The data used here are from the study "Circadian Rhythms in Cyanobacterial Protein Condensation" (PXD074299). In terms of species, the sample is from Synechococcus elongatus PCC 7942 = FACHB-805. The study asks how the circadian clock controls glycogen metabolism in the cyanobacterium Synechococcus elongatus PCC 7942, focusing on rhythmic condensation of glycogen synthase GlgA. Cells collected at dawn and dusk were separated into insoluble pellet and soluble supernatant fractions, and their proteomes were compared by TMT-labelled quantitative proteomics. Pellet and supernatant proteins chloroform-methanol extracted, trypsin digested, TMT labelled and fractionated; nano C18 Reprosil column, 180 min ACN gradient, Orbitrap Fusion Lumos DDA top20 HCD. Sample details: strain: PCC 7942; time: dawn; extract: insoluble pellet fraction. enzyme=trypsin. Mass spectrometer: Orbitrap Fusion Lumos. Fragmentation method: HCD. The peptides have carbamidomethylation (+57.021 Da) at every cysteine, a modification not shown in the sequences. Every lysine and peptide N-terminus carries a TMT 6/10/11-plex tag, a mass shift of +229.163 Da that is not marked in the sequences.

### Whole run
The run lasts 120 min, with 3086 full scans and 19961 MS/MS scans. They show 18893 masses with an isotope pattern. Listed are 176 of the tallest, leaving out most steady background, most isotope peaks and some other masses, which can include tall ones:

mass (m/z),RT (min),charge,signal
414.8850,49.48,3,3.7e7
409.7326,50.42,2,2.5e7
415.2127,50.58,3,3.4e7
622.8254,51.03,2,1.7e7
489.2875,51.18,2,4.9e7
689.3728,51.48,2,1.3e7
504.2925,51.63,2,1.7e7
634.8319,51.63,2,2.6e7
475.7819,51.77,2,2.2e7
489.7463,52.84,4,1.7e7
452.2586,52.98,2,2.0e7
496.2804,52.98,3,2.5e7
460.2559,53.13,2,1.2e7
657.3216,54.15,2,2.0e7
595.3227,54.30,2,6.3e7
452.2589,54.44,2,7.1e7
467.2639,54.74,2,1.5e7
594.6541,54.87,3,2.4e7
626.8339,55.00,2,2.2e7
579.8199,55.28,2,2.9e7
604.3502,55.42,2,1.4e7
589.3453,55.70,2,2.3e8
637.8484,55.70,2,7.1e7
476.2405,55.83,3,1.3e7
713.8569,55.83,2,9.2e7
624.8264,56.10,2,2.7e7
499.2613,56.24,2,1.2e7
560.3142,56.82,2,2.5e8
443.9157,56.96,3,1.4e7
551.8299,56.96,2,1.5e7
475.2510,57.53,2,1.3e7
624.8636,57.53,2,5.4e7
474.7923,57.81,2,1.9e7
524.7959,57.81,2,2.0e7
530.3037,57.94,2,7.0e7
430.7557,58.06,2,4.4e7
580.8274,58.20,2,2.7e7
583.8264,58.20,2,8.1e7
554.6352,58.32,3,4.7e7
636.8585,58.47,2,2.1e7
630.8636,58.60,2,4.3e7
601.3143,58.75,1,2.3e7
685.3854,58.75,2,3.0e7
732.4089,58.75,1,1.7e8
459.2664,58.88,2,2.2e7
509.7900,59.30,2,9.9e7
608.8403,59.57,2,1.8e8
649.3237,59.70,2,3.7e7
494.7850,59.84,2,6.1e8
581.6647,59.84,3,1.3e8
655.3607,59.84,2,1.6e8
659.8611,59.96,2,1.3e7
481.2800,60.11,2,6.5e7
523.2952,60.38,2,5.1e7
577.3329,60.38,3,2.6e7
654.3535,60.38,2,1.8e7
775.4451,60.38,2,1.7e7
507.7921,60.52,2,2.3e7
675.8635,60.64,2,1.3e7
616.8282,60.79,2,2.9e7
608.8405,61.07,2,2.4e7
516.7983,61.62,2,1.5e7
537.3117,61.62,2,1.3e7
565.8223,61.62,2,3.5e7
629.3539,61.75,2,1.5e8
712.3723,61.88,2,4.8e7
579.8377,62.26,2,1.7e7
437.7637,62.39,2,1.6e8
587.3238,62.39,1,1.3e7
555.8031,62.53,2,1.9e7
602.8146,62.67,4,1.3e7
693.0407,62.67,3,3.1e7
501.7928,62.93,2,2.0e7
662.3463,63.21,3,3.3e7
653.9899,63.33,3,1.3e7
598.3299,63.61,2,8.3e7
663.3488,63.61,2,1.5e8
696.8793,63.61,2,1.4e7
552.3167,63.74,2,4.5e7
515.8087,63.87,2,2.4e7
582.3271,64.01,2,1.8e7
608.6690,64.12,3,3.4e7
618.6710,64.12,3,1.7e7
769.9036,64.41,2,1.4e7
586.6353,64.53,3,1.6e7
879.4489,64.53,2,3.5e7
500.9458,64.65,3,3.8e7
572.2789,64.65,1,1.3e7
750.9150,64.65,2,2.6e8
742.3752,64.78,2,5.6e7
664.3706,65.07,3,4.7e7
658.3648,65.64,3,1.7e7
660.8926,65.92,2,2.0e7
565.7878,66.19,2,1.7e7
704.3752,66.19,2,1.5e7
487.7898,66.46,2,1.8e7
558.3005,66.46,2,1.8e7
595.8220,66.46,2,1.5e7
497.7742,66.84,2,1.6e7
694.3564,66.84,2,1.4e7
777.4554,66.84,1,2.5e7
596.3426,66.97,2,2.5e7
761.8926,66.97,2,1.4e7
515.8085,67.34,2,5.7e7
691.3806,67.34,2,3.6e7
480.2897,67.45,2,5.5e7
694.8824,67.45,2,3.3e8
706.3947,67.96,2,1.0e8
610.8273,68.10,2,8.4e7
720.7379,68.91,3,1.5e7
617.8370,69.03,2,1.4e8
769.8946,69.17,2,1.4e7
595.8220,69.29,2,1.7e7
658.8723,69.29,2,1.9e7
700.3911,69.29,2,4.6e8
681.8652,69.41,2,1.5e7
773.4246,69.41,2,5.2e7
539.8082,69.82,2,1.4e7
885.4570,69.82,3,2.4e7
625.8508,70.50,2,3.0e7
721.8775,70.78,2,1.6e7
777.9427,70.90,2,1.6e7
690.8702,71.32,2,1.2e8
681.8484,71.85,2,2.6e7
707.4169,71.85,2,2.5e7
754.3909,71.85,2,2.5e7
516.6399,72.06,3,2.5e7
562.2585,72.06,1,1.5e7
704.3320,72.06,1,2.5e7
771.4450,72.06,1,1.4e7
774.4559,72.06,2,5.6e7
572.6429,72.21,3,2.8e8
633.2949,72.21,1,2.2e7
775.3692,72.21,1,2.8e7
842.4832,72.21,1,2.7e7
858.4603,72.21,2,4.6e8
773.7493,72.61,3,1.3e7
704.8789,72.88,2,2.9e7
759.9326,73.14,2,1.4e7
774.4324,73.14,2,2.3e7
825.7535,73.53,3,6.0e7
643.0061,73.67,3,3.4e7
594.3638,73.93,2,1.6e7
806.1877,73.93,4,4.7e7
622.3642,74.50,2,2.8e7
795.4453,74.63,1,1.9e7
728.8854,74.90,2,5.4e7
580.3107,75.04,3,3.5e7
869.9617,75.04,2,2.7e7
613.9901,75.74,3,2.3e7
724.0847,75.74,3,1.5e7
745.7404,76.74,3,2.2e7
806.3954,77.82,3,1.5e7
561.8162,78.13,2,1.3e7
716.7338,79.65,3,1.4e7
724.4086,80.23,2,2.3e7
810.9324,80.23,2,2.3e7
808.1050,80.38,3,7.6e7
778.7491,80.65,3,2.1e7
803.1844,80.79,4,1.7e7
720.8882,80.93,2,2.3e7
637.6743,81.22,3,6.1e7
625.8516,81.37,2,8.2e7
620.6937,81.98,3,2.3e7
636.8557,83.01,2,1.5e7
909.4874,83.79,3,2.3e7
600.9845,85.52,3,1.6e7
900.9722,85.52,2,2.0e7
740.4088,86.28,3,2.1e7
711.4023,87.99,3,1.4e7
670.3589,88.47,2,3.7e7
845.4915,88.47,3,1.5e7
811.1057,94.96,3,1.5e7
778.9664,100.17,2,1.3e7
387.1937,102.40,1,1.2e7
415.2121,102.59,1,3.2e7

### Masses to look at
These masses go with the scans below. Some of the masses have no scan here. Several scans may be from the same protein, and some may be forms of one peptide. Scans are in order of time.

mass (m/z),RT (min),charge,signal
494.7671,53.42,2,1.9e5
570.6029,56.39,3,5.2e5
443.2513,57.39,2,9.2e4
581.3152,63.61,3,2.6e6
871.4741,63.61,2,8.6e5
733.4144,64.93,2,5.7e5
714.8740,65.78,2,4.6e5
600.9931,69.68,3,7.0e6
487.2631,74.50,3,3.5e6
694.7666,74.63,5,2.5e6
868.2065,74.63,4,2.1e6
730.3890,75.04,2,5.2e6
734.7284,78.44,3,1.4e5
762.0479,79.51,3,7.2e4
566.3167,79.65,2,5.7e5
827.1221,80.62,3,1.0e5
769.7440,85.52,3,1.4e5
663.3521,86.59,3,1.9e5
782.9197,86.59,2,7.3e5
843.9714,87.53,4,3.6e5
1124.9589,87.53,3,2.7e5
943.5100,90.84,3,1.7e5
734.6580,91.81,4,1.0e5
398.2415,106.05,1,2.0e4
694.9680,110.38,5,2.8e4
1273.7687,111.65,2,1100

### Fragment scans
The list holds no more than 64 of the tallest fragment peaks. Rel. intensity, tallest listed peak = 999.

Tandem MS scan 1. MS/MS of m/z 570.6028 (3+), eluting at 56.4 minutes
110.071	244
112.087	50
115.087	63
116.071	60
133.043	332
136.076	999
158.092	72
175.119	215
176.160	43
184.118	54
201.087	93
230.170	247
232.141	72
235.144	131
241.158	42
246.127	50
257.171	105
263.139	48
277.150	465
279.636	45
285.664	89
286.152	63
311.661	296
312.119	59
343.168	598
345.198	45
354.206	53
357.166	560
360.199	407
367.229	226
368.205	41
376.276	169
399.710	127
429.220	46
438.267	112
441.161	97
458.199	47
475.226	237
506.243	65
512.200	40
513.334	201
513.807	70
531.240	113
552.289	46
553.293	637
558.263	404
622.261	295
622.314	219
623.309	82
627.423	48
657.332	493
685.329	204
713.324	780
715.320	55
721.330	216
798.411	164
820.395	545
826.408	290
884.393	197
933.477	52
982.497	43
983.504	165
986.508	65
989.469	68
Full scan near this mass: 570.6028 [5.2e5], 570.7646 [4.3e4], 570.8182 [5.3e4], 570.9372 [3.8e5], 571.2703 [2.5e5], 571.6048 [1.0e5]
First choice: HADCIYVM(+15.99)DQGR - near certain, 99%
From: ATPase (Synpcc7942_2109, Q31LD0)
Peak labels: y1 (175.119), y2 (232.141), y3 (360.199), y4 (475.226), y5 (622.261), y6 (721.330), y7 (884.393), b1 (367.229), b1++ (184.118), b2 (438.267), b3 (553.293), b3++ (277.150), b4 (713.324), b4++ (357.166), b5 (826.408), b6 (989.469), y1-NH3 (158.092), y3-NH3 (343.168), y4-NH3 (458.199), y5-CH4SO (558.263), y6-CH4SO (657.332), y7-CH4SO (820.395), y8-CH4SO (933.477), a4 (685.329), a5 (798.411), YV-CO internal (235.144), YV internal (263.139), immonium H (110.071), immonium R-NH3 (112.087), immonium C(cam) (133.043), immonium Y (136.076), intact tag (230.170)

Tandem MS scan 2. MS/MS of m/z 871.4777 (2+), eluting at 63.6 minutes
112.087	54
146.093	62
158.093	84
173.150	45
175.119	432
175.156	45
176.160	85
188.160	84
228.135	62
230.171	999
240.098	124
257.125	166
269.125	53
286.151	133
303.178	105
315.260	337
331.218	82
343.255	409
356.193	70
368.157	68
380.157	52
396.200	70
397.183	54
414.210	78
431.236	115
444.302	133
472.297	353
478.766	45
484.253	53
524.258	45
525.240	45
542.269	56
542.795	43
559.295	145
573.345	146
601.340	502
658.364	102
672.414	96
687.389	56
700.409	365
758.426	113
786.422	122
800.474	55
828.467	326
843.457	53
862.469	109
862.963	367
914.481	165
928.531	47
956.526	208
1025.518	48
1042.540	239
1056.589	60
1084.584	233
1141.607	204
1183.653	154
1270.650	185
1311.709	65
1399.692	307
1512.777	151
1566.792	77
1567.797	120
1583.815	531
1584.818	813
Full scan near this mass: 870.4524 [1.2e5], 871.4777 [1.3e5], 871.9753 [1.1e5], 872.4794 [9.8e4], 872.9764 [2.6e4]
First choice: LEEVQQQVQQQR - near certain, 99%
From: Uncharacterized protein (Synpcc7942_2469, Q31KC0)
Peak labels: y1 (175.119), y2 (303.178), y3 (431.236), y4 (559.295), y5 (658.364), y6 (786.422), y7 (914.481), y8 (1042.540), y9 (1141.607), y10 (1270.650), y11 (1399.692), b1 (343.255), b2 (472.297), b3 (601.340), b4 (700.409), b5 (828.467), b6 (956.526), b7 (1084.584), b8 (1183.653), b9 (1311.709), y1-NH3 (158.093), y2-NH3 (286.151), y3-NH3 (414.210), y4-NH3 (542.269), y8-NH3 (1025.518), a1 (315.260), a2 (444.302), a3 (573.345), a4 (672.414), a5 (800.474), a6 (928.531), a7 (1056.589), parent-H2O++ (862.469), parent-NH3++ (862.963), VQ internal (228.135), QQ internal (257.125), VQQ internal (356.193), VQQQ internal (484.253), immonium R-NH3 (112.087), intact tag (230.171)

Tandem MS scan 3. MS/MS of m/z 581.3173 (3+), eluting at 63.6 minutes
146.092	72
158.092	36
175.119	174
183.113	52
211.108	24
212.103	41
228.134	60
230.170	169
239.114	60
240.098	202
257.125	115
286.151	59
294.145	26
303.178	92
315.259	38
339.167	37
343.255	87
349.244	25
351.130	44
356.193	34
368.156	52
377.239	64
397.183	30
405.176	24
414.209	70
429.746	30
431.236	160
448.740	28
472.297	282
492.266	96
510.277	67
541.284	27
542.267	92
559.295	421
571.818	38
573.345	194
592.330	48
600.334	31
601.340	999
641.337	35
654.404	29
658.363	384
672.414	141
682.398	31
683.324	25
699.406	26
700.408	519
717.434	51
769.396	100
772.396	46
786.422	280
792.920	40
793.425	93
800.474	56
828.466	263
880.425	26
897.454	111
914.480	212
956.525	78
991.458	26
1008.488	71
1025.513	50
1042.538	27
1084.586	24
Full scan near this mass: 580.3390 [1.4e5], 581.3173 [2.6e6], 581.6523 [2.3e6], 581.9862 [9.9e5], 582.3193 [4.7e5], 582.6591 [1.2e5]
The same neutral mass as scan 2, in a different charge state and at about the same time. The peaks in common include scan 2's y1, y2, y3, y4, y5, y6, y7 and y8.
First choice: LEEVQQQVQQQR - near certain, 99%
From: Uncharacterized protein (Synpcc7942_2469, Q31KC0)
Peak labels: y1 (175.119), y2 (303.178), y3 (431.236), y4 (559.295), y5 (658.363), y6 (786.422), y7 (914.480), y8 (1042.538), b1 (343.255), b2 (472.297), b3 (601.340), b4 (700.408), b5 (828.466), b6 (956.525), b7 (1084.586), y1-NH3 (158.092), y2-NH3 (286.151), y3-NH3 (414.209), y4-H2O (541.284), y4-NH3 (542.267), y5-NH3 (641.337), y6-NH3 (769.396), y7-NH3 (897.454), y8-NH3 (1025.513), b4-H2O (682.398), a1 (315.259), a3 (573.345), a4 (672.414), a5 (800.474), VQ internal (228.134), QQ internal (257.125), VQQ internal (356.193), intact tag (230.170)

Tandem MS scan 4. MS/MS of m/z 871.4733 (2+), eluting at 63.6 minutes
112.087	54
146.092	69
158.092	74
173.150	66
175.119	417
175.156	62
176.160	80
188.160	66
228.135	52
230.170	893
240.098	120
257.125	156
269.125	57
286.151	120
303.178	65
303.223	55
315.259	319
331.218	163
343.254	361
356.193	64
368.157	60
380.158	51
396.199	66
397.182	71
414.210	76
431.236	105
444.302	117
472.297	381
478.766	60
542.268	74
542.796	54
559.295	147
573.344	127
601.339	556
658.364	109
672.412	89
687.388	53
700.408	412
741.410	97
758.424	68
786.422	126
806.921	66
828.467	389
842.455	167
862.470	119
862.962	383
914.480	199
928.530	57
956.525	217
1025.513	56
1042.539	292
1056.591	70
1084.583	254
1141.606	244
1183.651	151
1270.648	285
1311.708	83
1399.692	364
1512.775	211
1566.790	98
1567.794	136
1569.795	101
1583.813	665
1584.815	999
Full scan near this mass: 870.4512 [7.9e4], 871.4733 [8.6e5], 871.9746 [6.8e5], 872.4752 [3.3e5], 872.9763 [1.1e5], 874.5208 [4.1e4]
The same neutral mass as scan 3, at another charge and at about the same time. The peaks in common include that scan's y1, y2, y3, y4, y5, y6, y7 and y8.
First choice: LEEVQQQVQQQR - near certain, 99%
From: Uncharacterized protein (Synpcc7942_2469, Q31KC0)
Peak labels: y1 (175.119), y2 (303.178), y3 (431.236), y4 (559.295), y5 (658.364), y6 (786.422), y7 (914.480), y8 (1042.539), y9 (1141.606), y10 (1270.648), y11 (1399.692), b1 (343.254), b2 (472.297), b3 (601.339), b4 (700.408), b5 (828.467), b6 (956.525), b7 (1084.583), b8 (1183.651), b9 (1311.708), y1-NH3 (158.092), y2-NH3 (286.151), y3-NH3 (414.210), y4-NH3 (542.268), y8-NH3 (1025.513), a1 (315.259), a2 (444.302), a3 (573.344), a4 (672.412), a6 (928.530), a7 (1056.591), parent-H2O++ (862.470), parent-NH3++ (862.962), VQ internal (228.135), QQ internal (257.125), VQQ internal (356.193), immonium R-NH3 (112.087), intact tag (230.170)

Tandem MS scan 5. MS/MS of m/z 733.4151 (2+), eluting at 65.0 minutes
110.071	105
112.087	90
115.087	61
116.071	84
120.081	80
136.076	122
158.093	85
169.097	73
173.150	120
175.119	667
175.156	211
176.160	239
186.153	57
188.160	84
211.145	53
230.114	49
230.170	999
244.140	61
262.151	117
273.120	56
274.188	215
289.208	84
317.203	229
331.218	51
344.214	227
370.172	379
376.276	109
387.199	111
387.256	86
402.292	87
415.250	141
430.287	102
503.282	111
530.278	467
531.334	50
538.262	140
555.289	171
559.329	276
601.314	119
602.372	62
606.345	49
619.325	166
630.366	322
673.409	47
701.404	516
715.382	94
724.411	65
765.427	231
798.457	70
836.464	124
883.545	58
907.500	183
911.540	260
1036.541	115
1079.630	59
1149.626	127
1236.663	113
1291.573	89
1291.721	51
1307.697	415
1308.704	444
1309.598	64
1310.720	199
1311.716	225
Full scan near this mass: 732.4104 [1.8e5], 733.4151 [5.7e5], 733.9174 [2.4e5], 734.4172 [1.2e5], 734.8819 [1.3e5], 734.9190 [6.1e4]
First choice: SLEAAPLPAPDR - near certain, 99%
From: TonB C-terminal domain-containing protein (Synpcc7942_2338, Q31KQ1)
Peak labels: y1 (175.119), y3 (387.199), y5 (555.289), y7 (765.427), y8 (836.464), y9 (907.500), y10 (1036.541), y11 (1149.626), b1 (317.203), b2 (430.287), b3 (559.329), b4 (630.366), b5 (701.404), b6 (798.457), b7 (911.540), b9 (1079.630), b11 (1291.721), y1-NH3 (158.093), y2-NH3 (273.120), y3-NH3 (370.172), y5-NH3 (538.262), a1 (289.208), a2 (402.292), a3 (531.334), a4 (602.372), a5 (673.409), a7 (883.545), parent-H2O++ (724.411), AP internal (169.097), PL internal (211.145), immonium R-NH3 (112.087), intact tag (230.170)

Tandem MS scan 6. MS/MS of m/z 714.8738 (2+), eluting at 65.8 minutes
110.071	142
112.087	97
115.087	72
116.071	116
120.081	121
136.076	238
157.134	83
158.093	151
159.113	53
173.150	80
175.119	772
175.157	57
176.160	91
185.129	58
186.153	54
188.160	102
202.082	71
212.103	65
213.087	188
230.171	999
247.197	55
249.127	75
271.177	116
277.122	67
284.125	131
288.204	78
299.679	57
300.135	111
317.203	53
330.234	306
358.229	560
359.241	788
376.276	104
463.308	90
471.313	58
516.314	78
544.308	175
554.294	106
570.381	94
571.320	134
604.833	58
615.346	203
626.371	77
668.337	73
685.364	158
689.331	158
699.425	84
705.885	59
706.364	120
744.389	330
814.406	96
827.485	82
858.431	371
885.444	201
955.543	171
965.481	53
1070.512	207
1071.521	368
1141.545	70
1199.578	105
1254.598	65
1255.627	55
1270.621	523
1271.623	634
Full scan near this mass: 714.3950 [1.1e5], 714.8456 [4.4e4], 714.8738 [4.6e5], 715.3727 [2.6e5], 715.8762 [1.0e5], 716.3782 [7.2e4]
First choice: QWAENPDALR - near certain, 99%
From: Diguanylate cyclase/phosphodiesterase with PAS/PAC sensor(S) (Synpcc7942_1716, Q31MH3)
Peak labels: y1 (175.119), y2 (288.204), y3 (359.241), y5 (571.320), y6 (685.364), y7 (814.406), y8 (885.444), y9 (1071.521), b1 (358.229), b2 (544.308), b3 (615.346), b4 (744.389), b5 (858.431), b7 (1070.512), b8 (1141.545), y1-NH3 (158.093), y2-NH3 (271.177), y5-NH3 (554.294), y6-NH3 (668.337), a1 (330.234), a2 (516.314), parent-NH3++ (706.364), AL-CO internal (157.134), AL internal (185.129), NP internal (212.103), PD internal (213.087), PDA internal (284.125), immonium R-NH3 (112.087), intact tag (230.171)

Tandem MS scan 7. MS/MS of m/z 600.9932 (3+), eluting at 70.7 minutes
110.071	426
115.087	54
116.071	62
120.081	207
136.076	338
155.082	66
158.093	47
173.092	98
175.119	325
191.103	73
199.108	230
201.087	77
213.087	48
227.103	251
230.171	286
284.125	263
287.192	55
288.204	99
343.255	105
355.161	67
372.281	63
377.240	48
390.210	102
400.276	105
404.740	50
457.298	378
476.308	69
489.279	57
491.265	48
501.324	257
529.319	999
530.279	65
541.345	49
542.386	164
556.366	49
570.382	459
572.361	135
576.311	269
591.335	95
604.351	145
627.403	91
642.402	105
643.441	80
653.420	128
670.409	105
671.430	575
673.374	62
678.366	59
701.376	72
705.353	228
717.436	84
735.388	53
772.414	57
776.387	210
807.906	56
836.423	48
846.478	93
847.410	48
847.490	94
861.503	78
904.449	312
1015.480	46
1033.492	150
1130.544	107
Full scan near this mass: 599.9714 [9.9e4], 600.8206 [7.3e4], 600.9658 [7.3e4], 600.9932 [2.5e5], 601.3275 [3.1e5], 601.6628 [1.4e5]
First choice: GIGLTPEGAAESVTNR - near certain, 99%
From: UspA domain-containing protein (Synpcc7942_1115, Q31P74)
Peak labels: y1 (175.119), y3 (390.210), y4 (489.279), y5 (576.311), y6 (705.353), y7 (776.387), y9 (904.449), y10 (1033.492), y11 (1130.544), b1 (287.192), b2 (400.276), b3 (457.298), b4 (570.382), b5 (671.430), y1-NH3 (158.093), y10-H2O (1015.480), b5-H2O (653.420), a2 (372.281), a4 (542.386), a5 (643.441), PEG internal (284.125), PEGA internal (355.161), intact tag (230.171)

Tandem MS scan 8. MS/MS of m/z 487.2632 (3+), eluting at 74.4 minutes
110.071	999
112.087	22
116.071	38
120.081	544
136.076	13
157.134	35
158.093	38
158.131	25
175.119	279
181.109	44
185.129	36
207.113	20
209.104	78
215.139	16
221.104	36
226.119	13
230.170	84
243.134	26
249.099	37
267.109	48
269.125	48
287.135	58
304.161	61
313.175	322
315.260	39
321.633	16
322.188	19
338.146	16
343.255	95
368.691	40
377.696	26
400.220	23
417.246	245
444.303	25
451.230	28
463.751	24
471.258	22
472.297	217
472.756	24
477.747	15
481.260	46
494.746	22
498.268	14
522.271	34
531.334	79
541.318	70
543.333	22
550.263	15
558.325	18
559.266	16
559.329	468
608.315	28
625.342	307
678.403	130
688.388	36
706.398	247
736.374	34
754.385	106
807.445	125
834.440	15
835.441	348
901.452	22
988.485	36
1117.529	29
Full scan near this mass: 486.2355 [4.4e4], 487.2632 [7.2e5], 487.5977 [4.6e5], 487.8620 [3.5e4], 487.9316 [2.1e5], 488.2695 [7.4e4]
First choice: LESFEHALER - near certain, 99%
From: Threonine synthase (Synpcc7942_1782, Q31MA7)
Peak labels: y1 (175.119), y2 (304.161), y3 (417.246), y5 (625.342), y5++ (313.175), y6 (754.385), y6++ (377.696), y7 (901.452), y7++ (451.230), y8 (988.485), y8++ (494.746), y9 (1117.529), y9++ (559.266), b1 (343.255), b2 (472.297), b3 (559.329), b4 (706.398), b5 (835.441), b7++ (522.271), y1-NH3 (158.093), y2-NH3 (287.135), y3-NH3 (400.220), y4-NH3 (471.258), y5-NH3 (608.315), y6-H2O (736.374), y6-H2O++ (368.691), y9-H2O++ (550.263), b3-H2O (541.318), b4-H2O (688.388), b6-H2O++ (477.747), a1 (315.260), a2 (444.303), a3 (531.334), a4 (678.403), a5 (807.445), parent-H2O+++ (481.260), AL-CO internal (157.134), HA-CO internal (181.109), AL internal (185.129), HA internal (209.104), LE-CO internal (215.139), LE internal (243.134), EH-H2O internal (249.099), EH internal (267.109), HAL internal (322.188), EHA internal (338.146), immonium H (110.071), immonium R-NH3 (112.087), immonium F (120.081), intact tag (230.170)

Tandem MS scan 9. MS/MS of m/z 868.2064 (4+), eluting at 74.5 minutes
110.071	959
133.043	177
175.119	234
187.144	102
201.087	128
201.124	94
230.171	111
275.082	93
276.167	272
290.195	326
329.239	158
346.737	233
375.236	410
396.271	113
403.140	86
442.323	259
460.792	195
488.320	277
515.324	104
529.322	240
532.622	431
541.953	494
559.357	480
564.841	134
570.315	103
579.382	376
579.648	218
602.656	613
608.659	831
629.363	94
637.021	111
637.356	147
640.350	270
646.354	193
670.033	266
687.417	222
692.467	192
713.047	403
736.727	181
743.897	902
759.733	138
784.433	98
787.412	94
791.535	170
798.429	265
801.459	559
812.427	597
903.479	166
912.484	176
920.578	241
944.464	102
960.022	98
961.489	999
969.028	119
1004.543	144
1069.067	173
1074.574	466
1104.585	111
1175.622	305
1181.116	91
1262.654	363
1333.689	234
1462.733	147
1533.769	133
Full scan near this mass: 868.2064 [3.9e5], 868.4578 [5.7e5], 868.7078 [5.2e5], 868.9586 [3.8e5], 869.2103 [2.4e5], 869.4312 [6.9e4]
First choice: VIHLVEHAENDHLSLAEASTLCNQAIVTR - near certain, 99%
From: DNA recombination-mediator protein A (Synpcc7942_0864, Q31PX5)
Peak labels: y1 (175.119), y2 (276.167), y3 (375.236), y4 (488.320), y5 (559.357), y6 (687.417), y7 (801.459), y8 (961.489), y9 (1074.574), y10 (1175.622), y11 (1262.654), y12 (1333.689), y13 (1462.733), y14 (1533.769), b1 (329.239), b2 (442.323), b3 (579.382), b3++ (290.195), b4 (692.467), b4++ (346.737), b5 (791.535), b5++ (396.271), b6 (920.578), b6++ (460.792), b7++ (529.322), b8++ (564.841), b9++ (629.363), b11++ (743.897), b12++ (812.427), b12+++ (541.953), b13+++ (579.648), b14++ (912.484), b14+++ (608.659), b15++ (969.028), b15+++ (646.354), b16++ (1004.543), b16+++ (670.033), b17++ (1069.067), b17+++ (713.047), b18++ (1104.585), b18+++ (736.727), y7-NH3 (784.433), y8-NH3 (944.464), b14-H2O++ (903.479), b15-H2O++ (960.022), AE internal (201.087), LS internal (201.124), CN internal (275.082), CNQ internal (403.140), immonium H (110.071), immonium C(cam) (133.043), intact tag (230.171)

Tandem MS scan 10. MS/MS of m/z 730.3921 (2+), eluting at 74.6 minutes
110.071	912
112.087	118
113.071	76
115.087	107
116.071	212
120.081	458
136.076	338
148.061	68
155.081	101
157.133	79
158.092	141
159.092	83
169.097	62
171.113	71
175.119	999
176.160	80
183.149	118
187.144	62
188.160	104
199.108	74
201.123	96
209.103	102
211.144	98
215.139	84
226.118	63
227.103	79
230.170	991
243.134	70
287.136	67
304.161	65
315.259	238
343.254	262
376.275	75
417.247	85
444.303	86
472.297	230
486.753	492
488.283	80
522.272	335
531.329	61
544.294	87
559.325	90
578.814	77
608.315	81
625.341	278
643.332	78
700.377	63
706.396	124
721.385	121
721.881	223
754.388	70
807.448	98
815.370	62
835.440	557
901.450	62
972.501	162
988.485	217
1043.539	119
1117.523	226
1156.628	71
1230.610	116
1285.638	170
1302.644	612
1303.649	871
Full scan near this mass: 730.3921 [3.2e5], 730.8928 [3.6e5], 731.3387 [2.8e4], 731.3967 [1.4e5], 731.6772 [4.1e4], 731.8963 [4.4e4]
Same neutral mass as scan 8, in a different charge state and at about the same time. The peaks in common include scan 8's y1, y2, y3, y5, y6, y7, y8 and y9.
First choice: LESFEHALER - near certain, 99%
From: Threonine synthase (Synpcc7942_1782, Q31MA7)
Peak labels: y1 (175.119), y2 (304.161), y3 (417.247), y4 (488.283), y5 (625.341), y6 (754.388), y7 (901.450), y8 (988.485), y9 (1117.523), b1 (343.254), b2 (472.297), b3 (559.325), b4 (706.396), b5 (835.440), b6 (972.501), b6++ (486.753), b7 (1043.539), b7++ (522.272), b8 (1156.628), b8++ (578.814), b9++ (643.332), y1-NH3 (158.092), y2-NH3 (287.136), y5-NH3 (608.315), a1 (315.259), a2 (444.303), a3 (531.329), a5 (807.448), parent-H2O++ (721.385), parent-NH3++ (721.881), HA internal (209.103), LE-CO internal (215.139), LE internal (243.134), immonium H (110.071), immonium R-NH3 (112.087), immonium F (120.081), intact tag (230.170)

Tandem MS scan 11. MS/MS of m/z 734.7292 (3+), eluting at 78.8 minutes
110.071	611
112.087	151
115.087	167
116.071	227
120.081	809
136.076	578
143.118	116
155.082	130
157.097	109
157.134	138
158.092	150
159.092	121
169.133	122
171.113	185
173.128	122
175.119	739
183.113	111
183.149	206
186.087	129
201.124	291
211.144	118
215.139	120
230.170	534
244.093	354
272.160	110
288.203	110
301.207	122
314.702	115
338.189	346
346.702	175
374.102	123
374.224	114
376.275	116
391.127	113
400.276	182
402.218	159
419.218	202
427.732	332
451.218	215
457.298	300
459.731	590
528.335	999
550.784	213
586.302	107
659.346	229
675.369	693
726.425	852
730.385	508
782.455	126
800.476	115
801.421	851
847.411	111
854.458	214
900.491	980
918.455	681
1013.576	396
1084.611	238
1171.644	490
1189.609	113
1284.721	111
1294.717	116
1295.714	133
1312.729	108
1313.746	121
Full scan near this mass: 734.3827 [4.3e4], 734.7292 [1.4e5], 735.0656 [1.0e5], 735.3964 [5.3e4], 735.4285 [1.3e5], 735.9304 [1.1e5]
First choice: AVGAM(+15.99)QDISAIVAANEQLR - near certain, 99%
From: Diguanylate cyclase/phosphodiesterase with PAS/PAC sensor(S) (Synpcc7942_1716, Q31MH3)
Peak labels: y1 (175.119), y2 (288.203), y5 (659.346), y6 (730.385), y7 (801.421), y8 (900.491), y9 (1013.576), y10 (1084.611), y11 (1171.644), y12 (1284.721), b1 (301.207), b2 (400.276), b3 (457.298), b4 (528.335), b5 (675.369), b7 (918.455), b10 (1189.609), y1-NH3 (158.092), b7-CH4SO (854.458), VA-CO internal (143.118), VG internal (157.097), VA internal (171.113), IS-CO internal (173.128), IS-H2O internal (183.113), AN internal (186.087), IS internal (201.124), QD internal (244.093), ISA internal (272.160), M(+15.99)QD internal (391.127), immonium R-NH3 (112.087), intact tag (230.170)

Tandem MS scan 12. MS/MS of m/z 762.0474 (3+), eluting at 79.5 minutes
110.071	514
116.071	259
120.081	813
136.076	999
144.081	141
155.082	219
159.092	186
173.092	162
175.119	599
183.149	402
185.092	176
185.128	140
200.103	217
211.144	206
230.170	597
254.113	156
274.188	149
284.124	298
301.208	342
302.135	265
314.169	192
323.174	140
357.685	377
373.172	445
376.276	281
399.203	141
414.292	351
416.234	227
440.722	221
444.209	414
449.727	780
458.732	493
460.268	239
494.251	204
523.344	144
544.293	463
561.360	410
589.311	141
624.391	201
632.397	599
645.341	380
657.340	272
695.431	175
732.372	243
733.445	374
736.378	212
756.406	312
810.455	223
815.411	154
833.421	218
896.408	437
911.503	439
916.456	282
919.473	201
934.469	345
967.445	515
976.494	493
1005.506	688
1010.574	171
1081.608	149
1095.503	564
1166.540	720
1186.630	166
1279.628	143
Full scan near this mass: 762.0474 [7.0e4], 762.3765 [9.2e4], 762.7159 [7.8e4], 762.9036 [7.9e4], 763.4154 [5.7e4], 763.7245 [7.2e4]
First choice: ADQTSTTAIAQACFEWVR - near certain, 99%
From: Transglutaminase-like domain-containing protein (Synpcc7942_0705, Q31QD2)
Peak labels: y1 (175.119), y2 (274.188), y3 (460.268), y4 (589.311), y5 (736.378), y6 (896.408), y7 (967.445), y8 (1095.503), y9 (1166.540), y10 (1279.628), b1 (301.208), b2 (416.234), b3 (544.293), b4 (645.341), b5 (732.372), b6 (833.421), b7 (934.469), b8 (1005.506), b6-H2O (815.411), b7-H2O (916.456), immonium F (120.081), immonium W (159.092), intact tag (230.170)

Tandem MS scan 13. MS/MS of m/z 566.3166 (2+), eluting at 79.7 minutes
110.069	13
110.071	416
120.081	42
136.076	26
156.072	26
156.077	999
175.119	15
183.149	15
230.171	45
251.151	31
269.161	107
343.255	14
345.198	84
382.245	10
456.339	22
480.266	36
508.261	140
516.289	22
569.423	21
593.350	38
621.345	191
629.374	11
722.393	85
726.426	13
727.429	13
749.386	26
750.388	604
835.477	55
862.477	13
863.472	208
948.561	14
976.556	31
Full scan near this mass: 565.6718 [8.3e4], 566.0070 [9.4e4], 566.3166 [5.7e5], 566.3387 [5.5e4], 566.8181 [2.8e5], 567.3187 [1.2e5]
First choice: DYLELLH - near certain, 99%
From: RNA polymerase sigma factor (Synpcc7942_1849, Q31M40)
Peak labels: y1 (156.077), y2 (269.161), y3 (382.245), b1 (345.198), b2 (508.261), b3 (621.345), b4 (750.388), b5 (863.472), b6 (976.556), y2-H2O (251.151), a2 (480.266), a3 (593.350), a4 (722.393), a5 (835.477), a6 (948.561), immonium H (110.071), immonium Y (136.076), intact tag (230.171)

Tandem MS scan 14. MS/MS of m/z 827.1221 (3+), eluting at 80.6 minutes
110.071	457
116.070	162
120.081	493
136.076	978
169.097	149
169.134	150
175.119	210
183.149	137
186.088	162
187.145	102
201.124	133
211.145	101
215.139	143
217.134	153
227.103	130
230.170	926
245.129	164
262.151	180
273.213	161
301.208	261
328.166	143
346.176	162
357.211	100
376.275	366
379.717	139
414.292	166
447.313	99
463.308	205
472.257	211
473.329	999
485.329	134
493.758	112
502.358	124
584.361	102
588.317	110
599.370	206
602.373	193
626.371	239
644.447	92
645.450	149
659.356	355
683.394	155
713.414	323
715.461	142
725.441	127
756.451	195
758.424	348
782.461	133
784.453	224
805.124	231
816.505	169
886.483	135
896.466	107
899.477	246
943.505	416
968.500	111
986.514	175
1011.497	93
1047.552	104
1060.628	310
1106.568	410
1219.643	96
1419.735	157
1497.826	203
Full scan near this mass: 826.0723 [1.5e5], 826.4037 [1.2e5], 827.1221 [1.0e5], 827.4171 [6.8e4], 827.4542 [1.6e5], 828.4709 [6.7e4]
First choice: TQEAVQGYIAEPFTIEPK - near certain, 99%
From: Threonine synthase (Synpcc7942_1782, Q31MA7)
Peak labels: y1 (376.275), y2 (473.329), y3 (602.373), y4 (715.461), y5 (816.505), y7 (1060.628), b3 (588.317), b4 (659.356), b5 (758.424), b6 (886.483), b7 (943.505), b8 (1106.568), b9 (1219.643), b11 (1419.735), y3-H2O (584.361), QG internal (186.088), TI-CO internal (187.145), TI internal (215.139), PF-CO internal (217.134), EP internal (227.103), PF internal (245.129), PFT-H2O internal (328.166), PFT internal (346.176), immonium F (120.081), immonium Y (136.076), intact tag (230.170)

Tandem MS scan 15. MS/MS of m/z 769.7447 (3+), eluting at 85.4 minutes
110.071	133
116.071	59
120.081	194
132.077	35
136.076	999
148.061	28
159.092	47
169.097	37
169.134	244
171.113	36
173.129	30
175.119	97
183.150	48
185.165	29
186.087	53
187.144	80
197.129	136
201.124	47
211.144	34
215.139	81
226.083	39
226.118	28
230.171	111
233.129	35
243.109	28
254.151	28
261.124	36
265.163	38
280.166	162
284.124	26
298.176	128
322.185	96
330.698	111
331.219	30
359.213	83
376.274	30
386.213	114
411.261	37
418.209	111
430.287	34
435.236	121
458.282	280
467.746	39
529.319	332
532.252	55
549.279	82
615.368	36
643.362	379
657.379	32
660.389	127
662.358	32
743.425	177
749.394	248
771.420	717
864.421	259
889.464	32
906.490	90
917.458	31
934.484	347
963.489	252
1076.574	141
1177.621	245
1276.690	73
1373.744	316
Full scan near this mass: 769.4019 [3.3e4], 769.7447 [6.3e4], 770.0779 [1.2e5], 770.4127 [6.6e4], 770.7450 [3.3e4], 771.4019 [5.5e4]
First choice: EVANQYPVTLVN(+0.98)SLNPYR - near certain, 99%
From: Threonine synthase (Synpcc7942_2612, Q31JX7)
Peak labels: y1 (175.119), y3 (435.236), y4 (549.279), y5 (662.358), y6 (749.394), y7 (864.421), y8 (963.489), y9 (1076.574), y10 (1177.621), y11 (1276.690), y12 (1373.744), b1 (359.213), b2 (458.282), b3 (529.319), b4 (643.362), b5 (771.420), b6 (934.484), y3-NH3 (418.209), y4-NH3 (532.252), b6-NH3 (917.458), a1 (331.219), a2 (430.287), a4 (615.368), a5 (743.425), a6 (906.490), PV-CO internal (169.134), VA internal (171.113), VT-CO internal (173.129), AN internal (186.087), TL-CO internal (187.144), PV internal (197.129), VT internal (201.124), TL internal (215.139), YP-CO internal (233.129), NQ internal (243.109), YP internal (261.124), PVT-H2O internal (280.166), PVT internal (298.176), PVTL internal (411.261), immonium Y (136.076), intact tag (230.171)

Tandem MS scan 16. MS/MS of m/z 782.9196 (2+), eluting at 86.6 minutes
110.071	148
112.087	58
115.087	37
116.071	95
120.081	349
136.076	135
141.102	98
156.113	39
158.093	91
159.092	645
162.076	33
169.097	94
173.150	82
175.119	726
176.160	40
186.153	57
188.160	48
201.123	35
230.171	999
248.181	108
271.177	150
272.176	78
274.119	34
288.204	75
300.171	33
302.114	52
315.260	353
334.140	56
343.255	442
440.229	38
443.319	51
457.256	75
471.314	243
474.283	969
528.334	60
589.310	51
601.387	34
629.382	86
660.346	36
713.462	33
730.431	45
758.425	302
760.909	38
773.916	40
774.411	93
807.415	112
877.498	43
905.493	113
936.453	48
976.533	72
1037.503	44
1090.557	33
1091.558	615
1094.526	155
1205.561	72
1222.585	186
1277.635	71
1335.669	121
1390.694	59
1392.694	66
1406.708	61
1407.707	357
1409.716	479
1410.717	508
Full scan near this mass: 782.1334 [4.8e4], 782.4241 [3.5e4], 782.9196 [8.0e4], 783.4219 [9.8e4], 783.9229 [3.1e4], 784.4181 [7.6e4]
First choice: LQGTEFADWLR - near certain, 99%
From: Uncharacterized protein (Synpcc7942_1951, Q54772)
Peak labels: y1 (175.119), y2 (288.204), y3 (474.283), y4 (589.310), y5 (660.346), y6 (807.415), y7 (936.453), y8 (1037.503), y9 (1094.526), y10 (1222.585), b1 (343.255), b2 (471.314), b3 (528.334), b4 (629.382), b5 (758.425), b6 (905.493), b7 (976.533), b8 (1091.558), b9 (1277.635), y1-NH3 (158.093), y2-NH3 (271.177), y3-NH3 (457.256), y10-NH3 (1205.561), a1 (315.260), a2 (443.319), a4 (601.387), a5 (730.431), a6 (877.498), parent-H2O++ (773.916), parent-NH3++ (774.411), WL-CO internal (272.176), DW-CO internal (274.119), WL internal (300.171), DW internal (302.114), FAD internal (334.140), immonium R-NH3 (112.087), immonium F (120.081), immonium W (159.092), intact tag (230.171)

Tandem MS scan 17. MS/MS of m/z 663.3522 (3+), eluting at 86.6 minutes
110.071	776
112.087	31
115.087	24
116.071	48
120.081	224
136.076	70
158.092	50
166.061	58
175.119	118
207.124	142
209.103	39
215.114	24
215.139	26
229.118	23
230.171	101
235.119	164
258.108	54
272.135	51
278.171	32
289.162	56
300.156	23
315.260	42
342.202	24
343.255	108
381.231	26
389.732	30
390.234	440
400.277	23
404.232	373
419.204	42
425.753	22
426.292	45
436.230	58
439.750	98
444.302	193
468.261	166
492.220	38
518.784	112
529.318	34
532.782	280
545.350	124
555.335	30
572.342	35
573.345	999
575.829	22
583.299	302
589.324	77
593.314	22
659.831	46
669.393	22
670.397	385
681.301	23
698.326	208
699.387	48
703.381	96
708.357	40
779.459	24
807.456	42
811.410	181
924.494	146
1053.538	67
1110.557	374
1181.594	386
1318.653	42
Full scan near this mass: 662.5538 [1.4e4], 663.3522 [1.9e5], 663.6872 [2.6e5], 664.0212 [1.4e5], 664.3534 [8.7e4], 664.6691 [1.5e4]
First choice: LTEPHAGELLDFFGGR - near certain, 99%
From: CBS (Synpcc7942_0976, Q31PL3)
Peak labels: y1 (175.119), y3 (289.162), y4 (436.230), y5 (583.299), y6 (698.326), y7 (811.410), y8 (924.494), y9 (1053.538), y10 (1110.557), y11 (1181.594), y12 (1318.653), y12++ (659.831), y13++ (708.357), b1 (343.255), b2 (444.302), b3 (573.345), b4 (670.397), b5 (807.456), b5++ (404.232), b6++ (439.750), b7++ (468.261), b8++ (532.782), b9++ (589.324), b11++ (703.381), y1-NH3 (158.092), y2-NH3 (215.114), y3-NH3 (272.135), y4-NH3 (419.204), y6-NH3 (681.301), b2-H2O (426.292), b3-H2O (555.335), a1 (315.260), a3 (545.350), a5 (779.459), PH-CO internal (207.124), HA internal (209.103), LD internal (229.118), PH internal (235.119), AGE internal (258.108), GEL internal (300.156), LLD internal (342.202), PHAGE internal (492.220), immonium H (110.071), immonium R-NH3 (112.087), immonium F (120.081), intact tag (230.171)

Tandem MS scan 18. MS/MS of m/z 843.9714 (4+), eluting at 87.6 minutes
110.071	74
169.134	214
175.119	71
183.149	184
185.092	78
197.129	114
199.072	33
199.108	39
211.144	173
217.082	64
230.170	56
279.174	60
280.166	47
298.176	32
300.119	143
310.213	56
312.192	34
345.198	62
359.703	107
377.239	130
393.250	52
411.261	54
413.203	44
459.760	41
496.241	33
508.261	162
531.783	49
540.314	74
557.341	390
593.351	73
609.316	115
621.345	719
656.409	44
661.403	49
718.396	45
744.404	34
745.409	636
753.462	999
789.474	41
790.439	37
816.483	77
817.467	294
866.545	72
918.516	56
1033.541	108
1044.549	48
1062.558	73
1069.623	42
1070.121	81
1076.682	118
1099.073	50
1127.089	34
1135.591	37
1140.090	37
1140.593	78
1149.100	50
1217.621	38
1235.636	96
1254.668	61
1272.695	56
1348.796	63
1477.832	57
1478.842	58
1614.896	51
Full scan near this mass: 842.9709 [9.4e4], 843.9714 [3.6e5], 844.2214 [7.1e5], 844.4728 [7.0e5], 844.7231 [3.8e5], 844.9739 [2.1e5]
First choice: DYLPVTDTTPIVTLHEGNTPLIPVPTIAR - near certain, 99%
From: Threonine synthase (Synpcc7942_2612, Q31JX7)
Peak labels: y1 (175.119), y5 (557.341), y5++ (279.174), y6 (656.409), y7 (753.462), y7++ (377.239), y8 (866.545), y10 (1076.682), y13 (1348.796), y14 (1477.832), y15 (1614.896), y20++ (1069.623), b1 (345.198), b2 (508.261), b3 (621.345), b4 (718.396), b5 (817.467), b6 (918.516), b7 (1033.541), b9 (1235.636), b19++ (1149.100), y5-NH3 (540.314), b9-H2O (1217.621), b19-H2O++ (1140.090), b19-NH3++ (1140.593), a3 (593.351), a5 (789.474), PV-CO internal (169.134), LP-CO internal (183.149), PV internal (197.129), TD-H2O internal (199.072), TP internal (199.108), LP internal (211.144), TD internal (217.082), PVT-H2O internal (280.166), PVT internal (298.176), LPV internal (310.213), TPI internal (312.192), LPVT internal (411.261), PVTD internal (413.203), PIVTLH internal (661.403), immonium H (110.071), intact tag (230.170), y20++ isotope (1070.121), y14 isotope (1478.842)

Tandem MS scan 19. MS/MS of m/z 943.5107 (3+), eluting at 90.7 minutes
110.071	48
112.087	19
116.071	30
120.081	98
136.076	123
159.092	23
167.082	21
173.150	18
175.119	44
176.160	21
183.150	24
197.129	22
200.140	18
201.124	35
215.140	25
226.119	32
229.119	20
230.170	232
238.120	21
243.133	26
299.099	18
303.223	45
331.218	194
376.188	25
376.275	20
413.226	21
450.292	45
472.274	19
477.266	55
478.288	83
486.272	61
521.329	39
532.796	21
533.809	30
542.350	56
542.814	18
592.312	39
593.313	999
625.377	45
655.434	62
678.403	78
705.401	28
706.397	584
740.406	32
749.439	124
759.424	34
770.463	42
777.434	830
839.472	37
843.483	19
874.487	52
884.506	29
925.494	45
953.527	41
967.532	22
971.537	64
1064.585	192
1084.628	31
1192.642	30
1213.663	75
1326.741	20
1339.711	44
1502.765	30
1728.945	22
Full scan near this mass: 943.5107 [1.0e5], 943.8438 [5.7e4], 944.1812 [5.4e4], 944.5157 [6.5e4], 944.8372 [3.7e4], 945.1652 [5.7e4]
First choice: QALIDNSLELYFQPQVDLVTHR - near certain, 99%
From: Diguanylate cyclase/phosphodiesterase with PAS/PAC sensor(S) (Synpcc7942_1716, Q31MH3)
Peak labels: y1 (175.119), y3 (413.226), y5 (625.377), y6 (740.406), y7 (839.472), y8 (967.532), y9 (1064.585), y9++ (532.796), y10 (1192.642), y11 (1339.711), y12 (1502.765), b3 (542.350), b4 (655.434), b5 (770.463), b6 (884.506), b7 (971.537), b8 (1084.628), b9 (1213.663), b10 (1326.741), b7-H2O (953.527), immonium H (110.071), immonium R-NH3 (112.087), immonium F (120.081), immonium Y (136.076), intact tag (230.170)

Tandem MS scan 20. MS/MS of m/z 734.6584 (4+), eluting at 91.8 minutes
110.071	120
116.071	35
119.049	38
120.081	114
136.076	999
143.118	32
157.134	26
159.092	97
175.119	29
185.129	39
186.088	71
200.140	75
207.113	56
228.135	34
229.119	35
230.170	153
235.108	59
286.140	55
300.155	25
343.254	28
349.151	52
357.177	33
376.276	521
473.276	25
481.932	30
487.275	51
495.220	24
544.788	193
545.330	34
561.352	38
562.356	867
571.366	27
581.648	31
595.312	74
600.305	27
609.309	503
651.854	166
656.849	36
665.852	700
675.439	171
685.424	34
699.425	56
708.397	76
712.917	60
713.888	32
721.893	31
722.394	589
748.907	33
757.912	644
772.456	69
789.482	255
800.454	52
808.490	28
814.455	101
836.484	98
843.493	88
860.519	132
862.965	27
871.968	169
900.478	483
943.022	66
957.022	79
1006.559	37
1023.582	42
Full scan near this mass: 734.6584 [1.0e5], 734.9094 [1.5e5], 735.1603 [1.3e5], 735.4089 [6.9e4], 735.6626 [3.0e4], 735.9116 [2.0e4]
First choice: LVEAGHHDELLALDGLYANLWK - near certain, 99%
From: ATPase (Synpcc7942_2109, Q31LD0)
Peak labels: y1 (376.276), y2 (562.356), y3 (675.439), y4 (789.482), y5 (860.519), y6 (1023.582), b1 (343.254), b3 (571.366), b5 (699.425), b6 (836.484), b7++ (487.275), b8++ (544.788), b9++ (609.309), b10++ (665.852), b11++ (722.394), b11+++ (481.932), b12++ (757.912), b13++ (814.455), b14++ (871.968), b14+++ (581.648), b15++ (900.478), b16++ (957.022), y2-NH3 (545.330), y4-NH3 (772.456), y5-NH3 (843.493), y6-NH3 (1006.559), b9-H2O++ (600.305), b10-H2O++ (656.849), b12-H2O++ (748.907), b14-H2O++ (862.965), a6 (808.490), LA-CO internal (157.134), LA internal (185.129), AN internal (186.088), NL-CO internal (200.140), YA-CO internal (207.113), NL internal (228.135), VE internal (229.119), YA internal (235.108), LDG internal (286.140), VEA internal (300.155), YAN internal (349.151), VEAG internal (357.177), HDEL internal (495.220), immonium H (110.071), immonium Y (136.076), immonium W (159.092), intact tag (230.170)

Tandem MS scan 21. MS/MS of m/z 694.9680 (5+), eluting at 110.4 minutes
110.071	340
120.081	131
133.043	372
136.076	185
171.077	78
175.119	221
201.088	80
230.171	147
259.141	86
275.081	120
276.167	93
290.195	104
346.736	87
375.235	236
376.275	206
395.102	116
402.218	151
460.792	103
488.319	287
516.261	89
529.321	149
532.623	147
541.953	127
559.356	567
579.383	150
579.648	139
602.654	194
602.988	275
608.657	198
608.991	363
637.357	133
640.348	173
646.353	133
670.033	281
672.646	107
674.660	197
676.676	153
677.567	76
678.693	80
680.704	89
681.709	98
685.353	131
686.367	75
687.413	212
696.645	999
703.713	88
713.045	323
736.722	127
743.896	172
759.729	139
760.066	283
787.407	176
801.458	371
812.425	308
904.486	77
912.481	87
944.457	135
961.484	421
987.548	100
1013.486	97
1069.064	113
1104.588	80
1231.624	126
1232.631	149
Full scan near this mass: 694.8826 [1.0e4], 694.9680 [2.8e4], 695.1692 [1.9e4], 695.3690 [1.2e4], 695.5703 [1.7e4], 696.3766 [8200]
First choice: VIHLVEHAENDHLSLAEASTLCNQAIVTR isolated at M+1 - near certain, 99%
From: DNA recombination-mediator protein A (Synpcc7942_0864, Q31PX5)
Peak labels: y1 (175.119), y2 (276.167), y3 (375.235), y4 (488.319), y5 (559.356), y6 (687.413), y7 (801.458), y8 (961.484), b3 (579.383), b3++ (290.195), b4++ (346.736), b6++ (460.792), b7++ (529.321), b11++ (743.896), b12++ (812.425), b12+++ (541.953), b13+++ (579.648), b14++ (912.481), b14+++ (608.657), b15+++ (646.353), b16+++ (670.033), b17++ (1069.064), b17+++ (713.045), b18++ (1104.588), b18+++ (736.722), y2-NH3 (259.141), y8-NH3 (944.457), AE internal (201.088), CN internal (275.081), immonium H (110.071), immonium C(cam) (133.043), intact tag (230.171), b14+++ isotope (608.991)

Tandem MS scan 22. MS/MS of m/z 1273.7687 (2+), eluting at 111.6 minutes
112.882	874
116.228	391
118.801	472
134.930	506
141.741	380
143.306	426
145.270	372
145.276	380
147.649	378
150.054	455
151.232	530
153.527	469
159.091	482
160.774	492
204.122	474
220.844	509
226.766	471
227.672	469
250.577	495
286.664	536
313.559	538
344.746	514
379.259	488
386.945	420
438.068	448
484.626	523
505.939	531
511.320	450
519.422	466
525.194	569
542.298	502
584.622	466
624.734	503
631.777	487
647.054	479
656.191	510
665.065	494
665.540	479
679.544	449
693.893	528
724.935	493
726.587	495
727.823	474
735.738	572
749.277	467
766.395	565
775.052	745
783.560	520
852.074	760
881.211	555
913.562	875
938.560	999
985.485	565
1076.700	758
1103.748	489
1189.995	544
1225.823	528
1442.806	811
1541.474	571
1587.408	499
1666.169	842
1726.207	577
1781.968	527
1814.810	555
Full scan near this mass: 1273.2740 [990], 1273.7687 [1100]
First choice: not identified

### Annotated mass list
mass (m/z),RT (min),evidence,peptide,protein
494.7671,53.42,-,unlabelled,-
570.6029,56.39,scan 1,HADCIYVM(+15.99)DQGR,ATPase (Q31LD0)
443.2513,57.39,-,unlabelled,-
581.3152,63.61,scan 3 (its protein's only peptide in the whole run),LEEVQQQVQQQR,Uncharacterized protein (Q31KC0) (rests on one peptide)
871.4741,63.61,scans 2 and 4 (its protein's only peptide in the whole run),LEEVQQQVQQQR,Uncharacterized protein (Q31KC0) (rests on one peptide)
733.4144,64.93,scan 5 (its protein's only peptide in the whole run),SLEAAPLPAPDR,TonB C-terminal domain-containing protein (Q31KQ1) (rests on one peptide)
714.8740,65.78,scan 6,QWAENPDALR,Diguanylate cyclase/phosphodiesterase with PAS/PAC sensor(S) (Q31MH3)
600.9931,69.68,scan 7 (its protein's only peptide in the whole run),GIGLTPEGAAESVTNR,UspA domain-containing protein (Q31P74) (rests on one peptide)
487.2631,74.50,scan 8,LESFEHALER,Threonine synthase (Q31MA7)
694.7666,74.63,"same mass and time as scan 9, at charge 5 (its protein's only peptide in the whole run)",VIHLVEHAENDHLSLAEASTLCNQAIVTR,DNA recombination-mediator protein A (Q31PX5) (rests on one peptide)
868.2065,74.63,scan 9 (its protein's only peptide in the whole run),VIHLVEHAENDHLSLAEASTLCNQAIVTR,DNA recombination-mediator protein A (Q31PX5) (rests on one peptide)
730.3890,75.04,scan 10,LESFEHALER,Threonine synthase (Q31MA7)
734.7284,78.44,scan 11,AVGAM(+15.99)QDISAIVAANEQLR,Diguanylate cyclase/phosphodiesterase with PAS/PAC sensor(S) (Q31MH3)
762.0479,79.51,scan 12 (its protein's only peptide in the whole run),ADQTSTTAIAQACFEWVR,Transglutaminase-like domain-containing protein (Q31QD2) (rests on one peptide)
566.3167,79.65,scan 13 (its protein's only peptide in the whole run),DYLELLH,RNA polymerase sigma factor (Q31M40) (rests on one peptide)
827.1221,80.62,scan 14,TQEAVQGYIAEPFTIEPK,Threonine synthase (Q31MA7)
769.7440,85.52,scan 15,EVANQYPVTLVN(+0.98)SLNPYR,Threonine synthase (Q31JX7)
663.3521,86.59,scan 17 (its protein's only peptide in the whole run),LTEPHAGELLDFFGGR,CBS (Q31PL3) (rests on one peptide)
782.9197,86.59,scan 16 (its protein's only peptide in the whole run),LQGTEFADWLR,Uncharacterized protein (Q54772) (rests on one peptide)
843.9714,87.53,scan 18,DYLPVTDTTPIVTLHEGNTPLIPVPTIAR,Threonine synthase (Q31JX7)
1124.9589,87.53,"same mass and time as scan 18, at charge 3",DYLPVTDTTPIVTLHEGNTPLIPVPTIAR,Threonine synthase (Q31JX7)
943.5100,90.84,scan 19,QALIDNSLELYFQPQVDLVTHR,Diguanylate cyclase/phosphodiesterase with PAS/PAC sensor(S) (Q31MH3)
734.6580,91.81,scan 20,LVEAGHHDELLALDGLYANLWK,ATPase (Q31LD0)
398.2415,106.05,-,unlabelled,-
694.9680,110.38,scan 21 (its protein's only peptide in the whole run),VIHLVEHAENDHLSLAEASTLCNQAIVTR isolated at M+1,DNA recombination-mediator protein A (Q31PX5) (rests on one peptide)
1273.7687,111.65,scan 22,unlabelled,-

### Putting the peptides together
- Scans 1 and 20: 2 peptides of ATPase (Synpcc7942_2109, Q31LD0). These scans cover residues 547-580 of its 591 residues.
- Scans 6, 11 and 19: 3 peptides of Diguanylate cyclase/phosphodiesterase with PAS/PAC sensor(S) (Synpcc7942_1716, Q31MH3). These scans cover residues 142-151, 662-680 and 989-1010 of its 1238 residues.
- Scans 8, 10 and 14: 2 peptides of Threonine synthase (Synpcc7942_1782, Q31MA7). These scans cover residues 389-416 of its 430 residues.
- Scans 15 and 18: 2 peptides of Threonine synthase (Synpcc7942_2612, Q31JX7). These scans cover residues 27-55 and 159-176 of its 366 residues.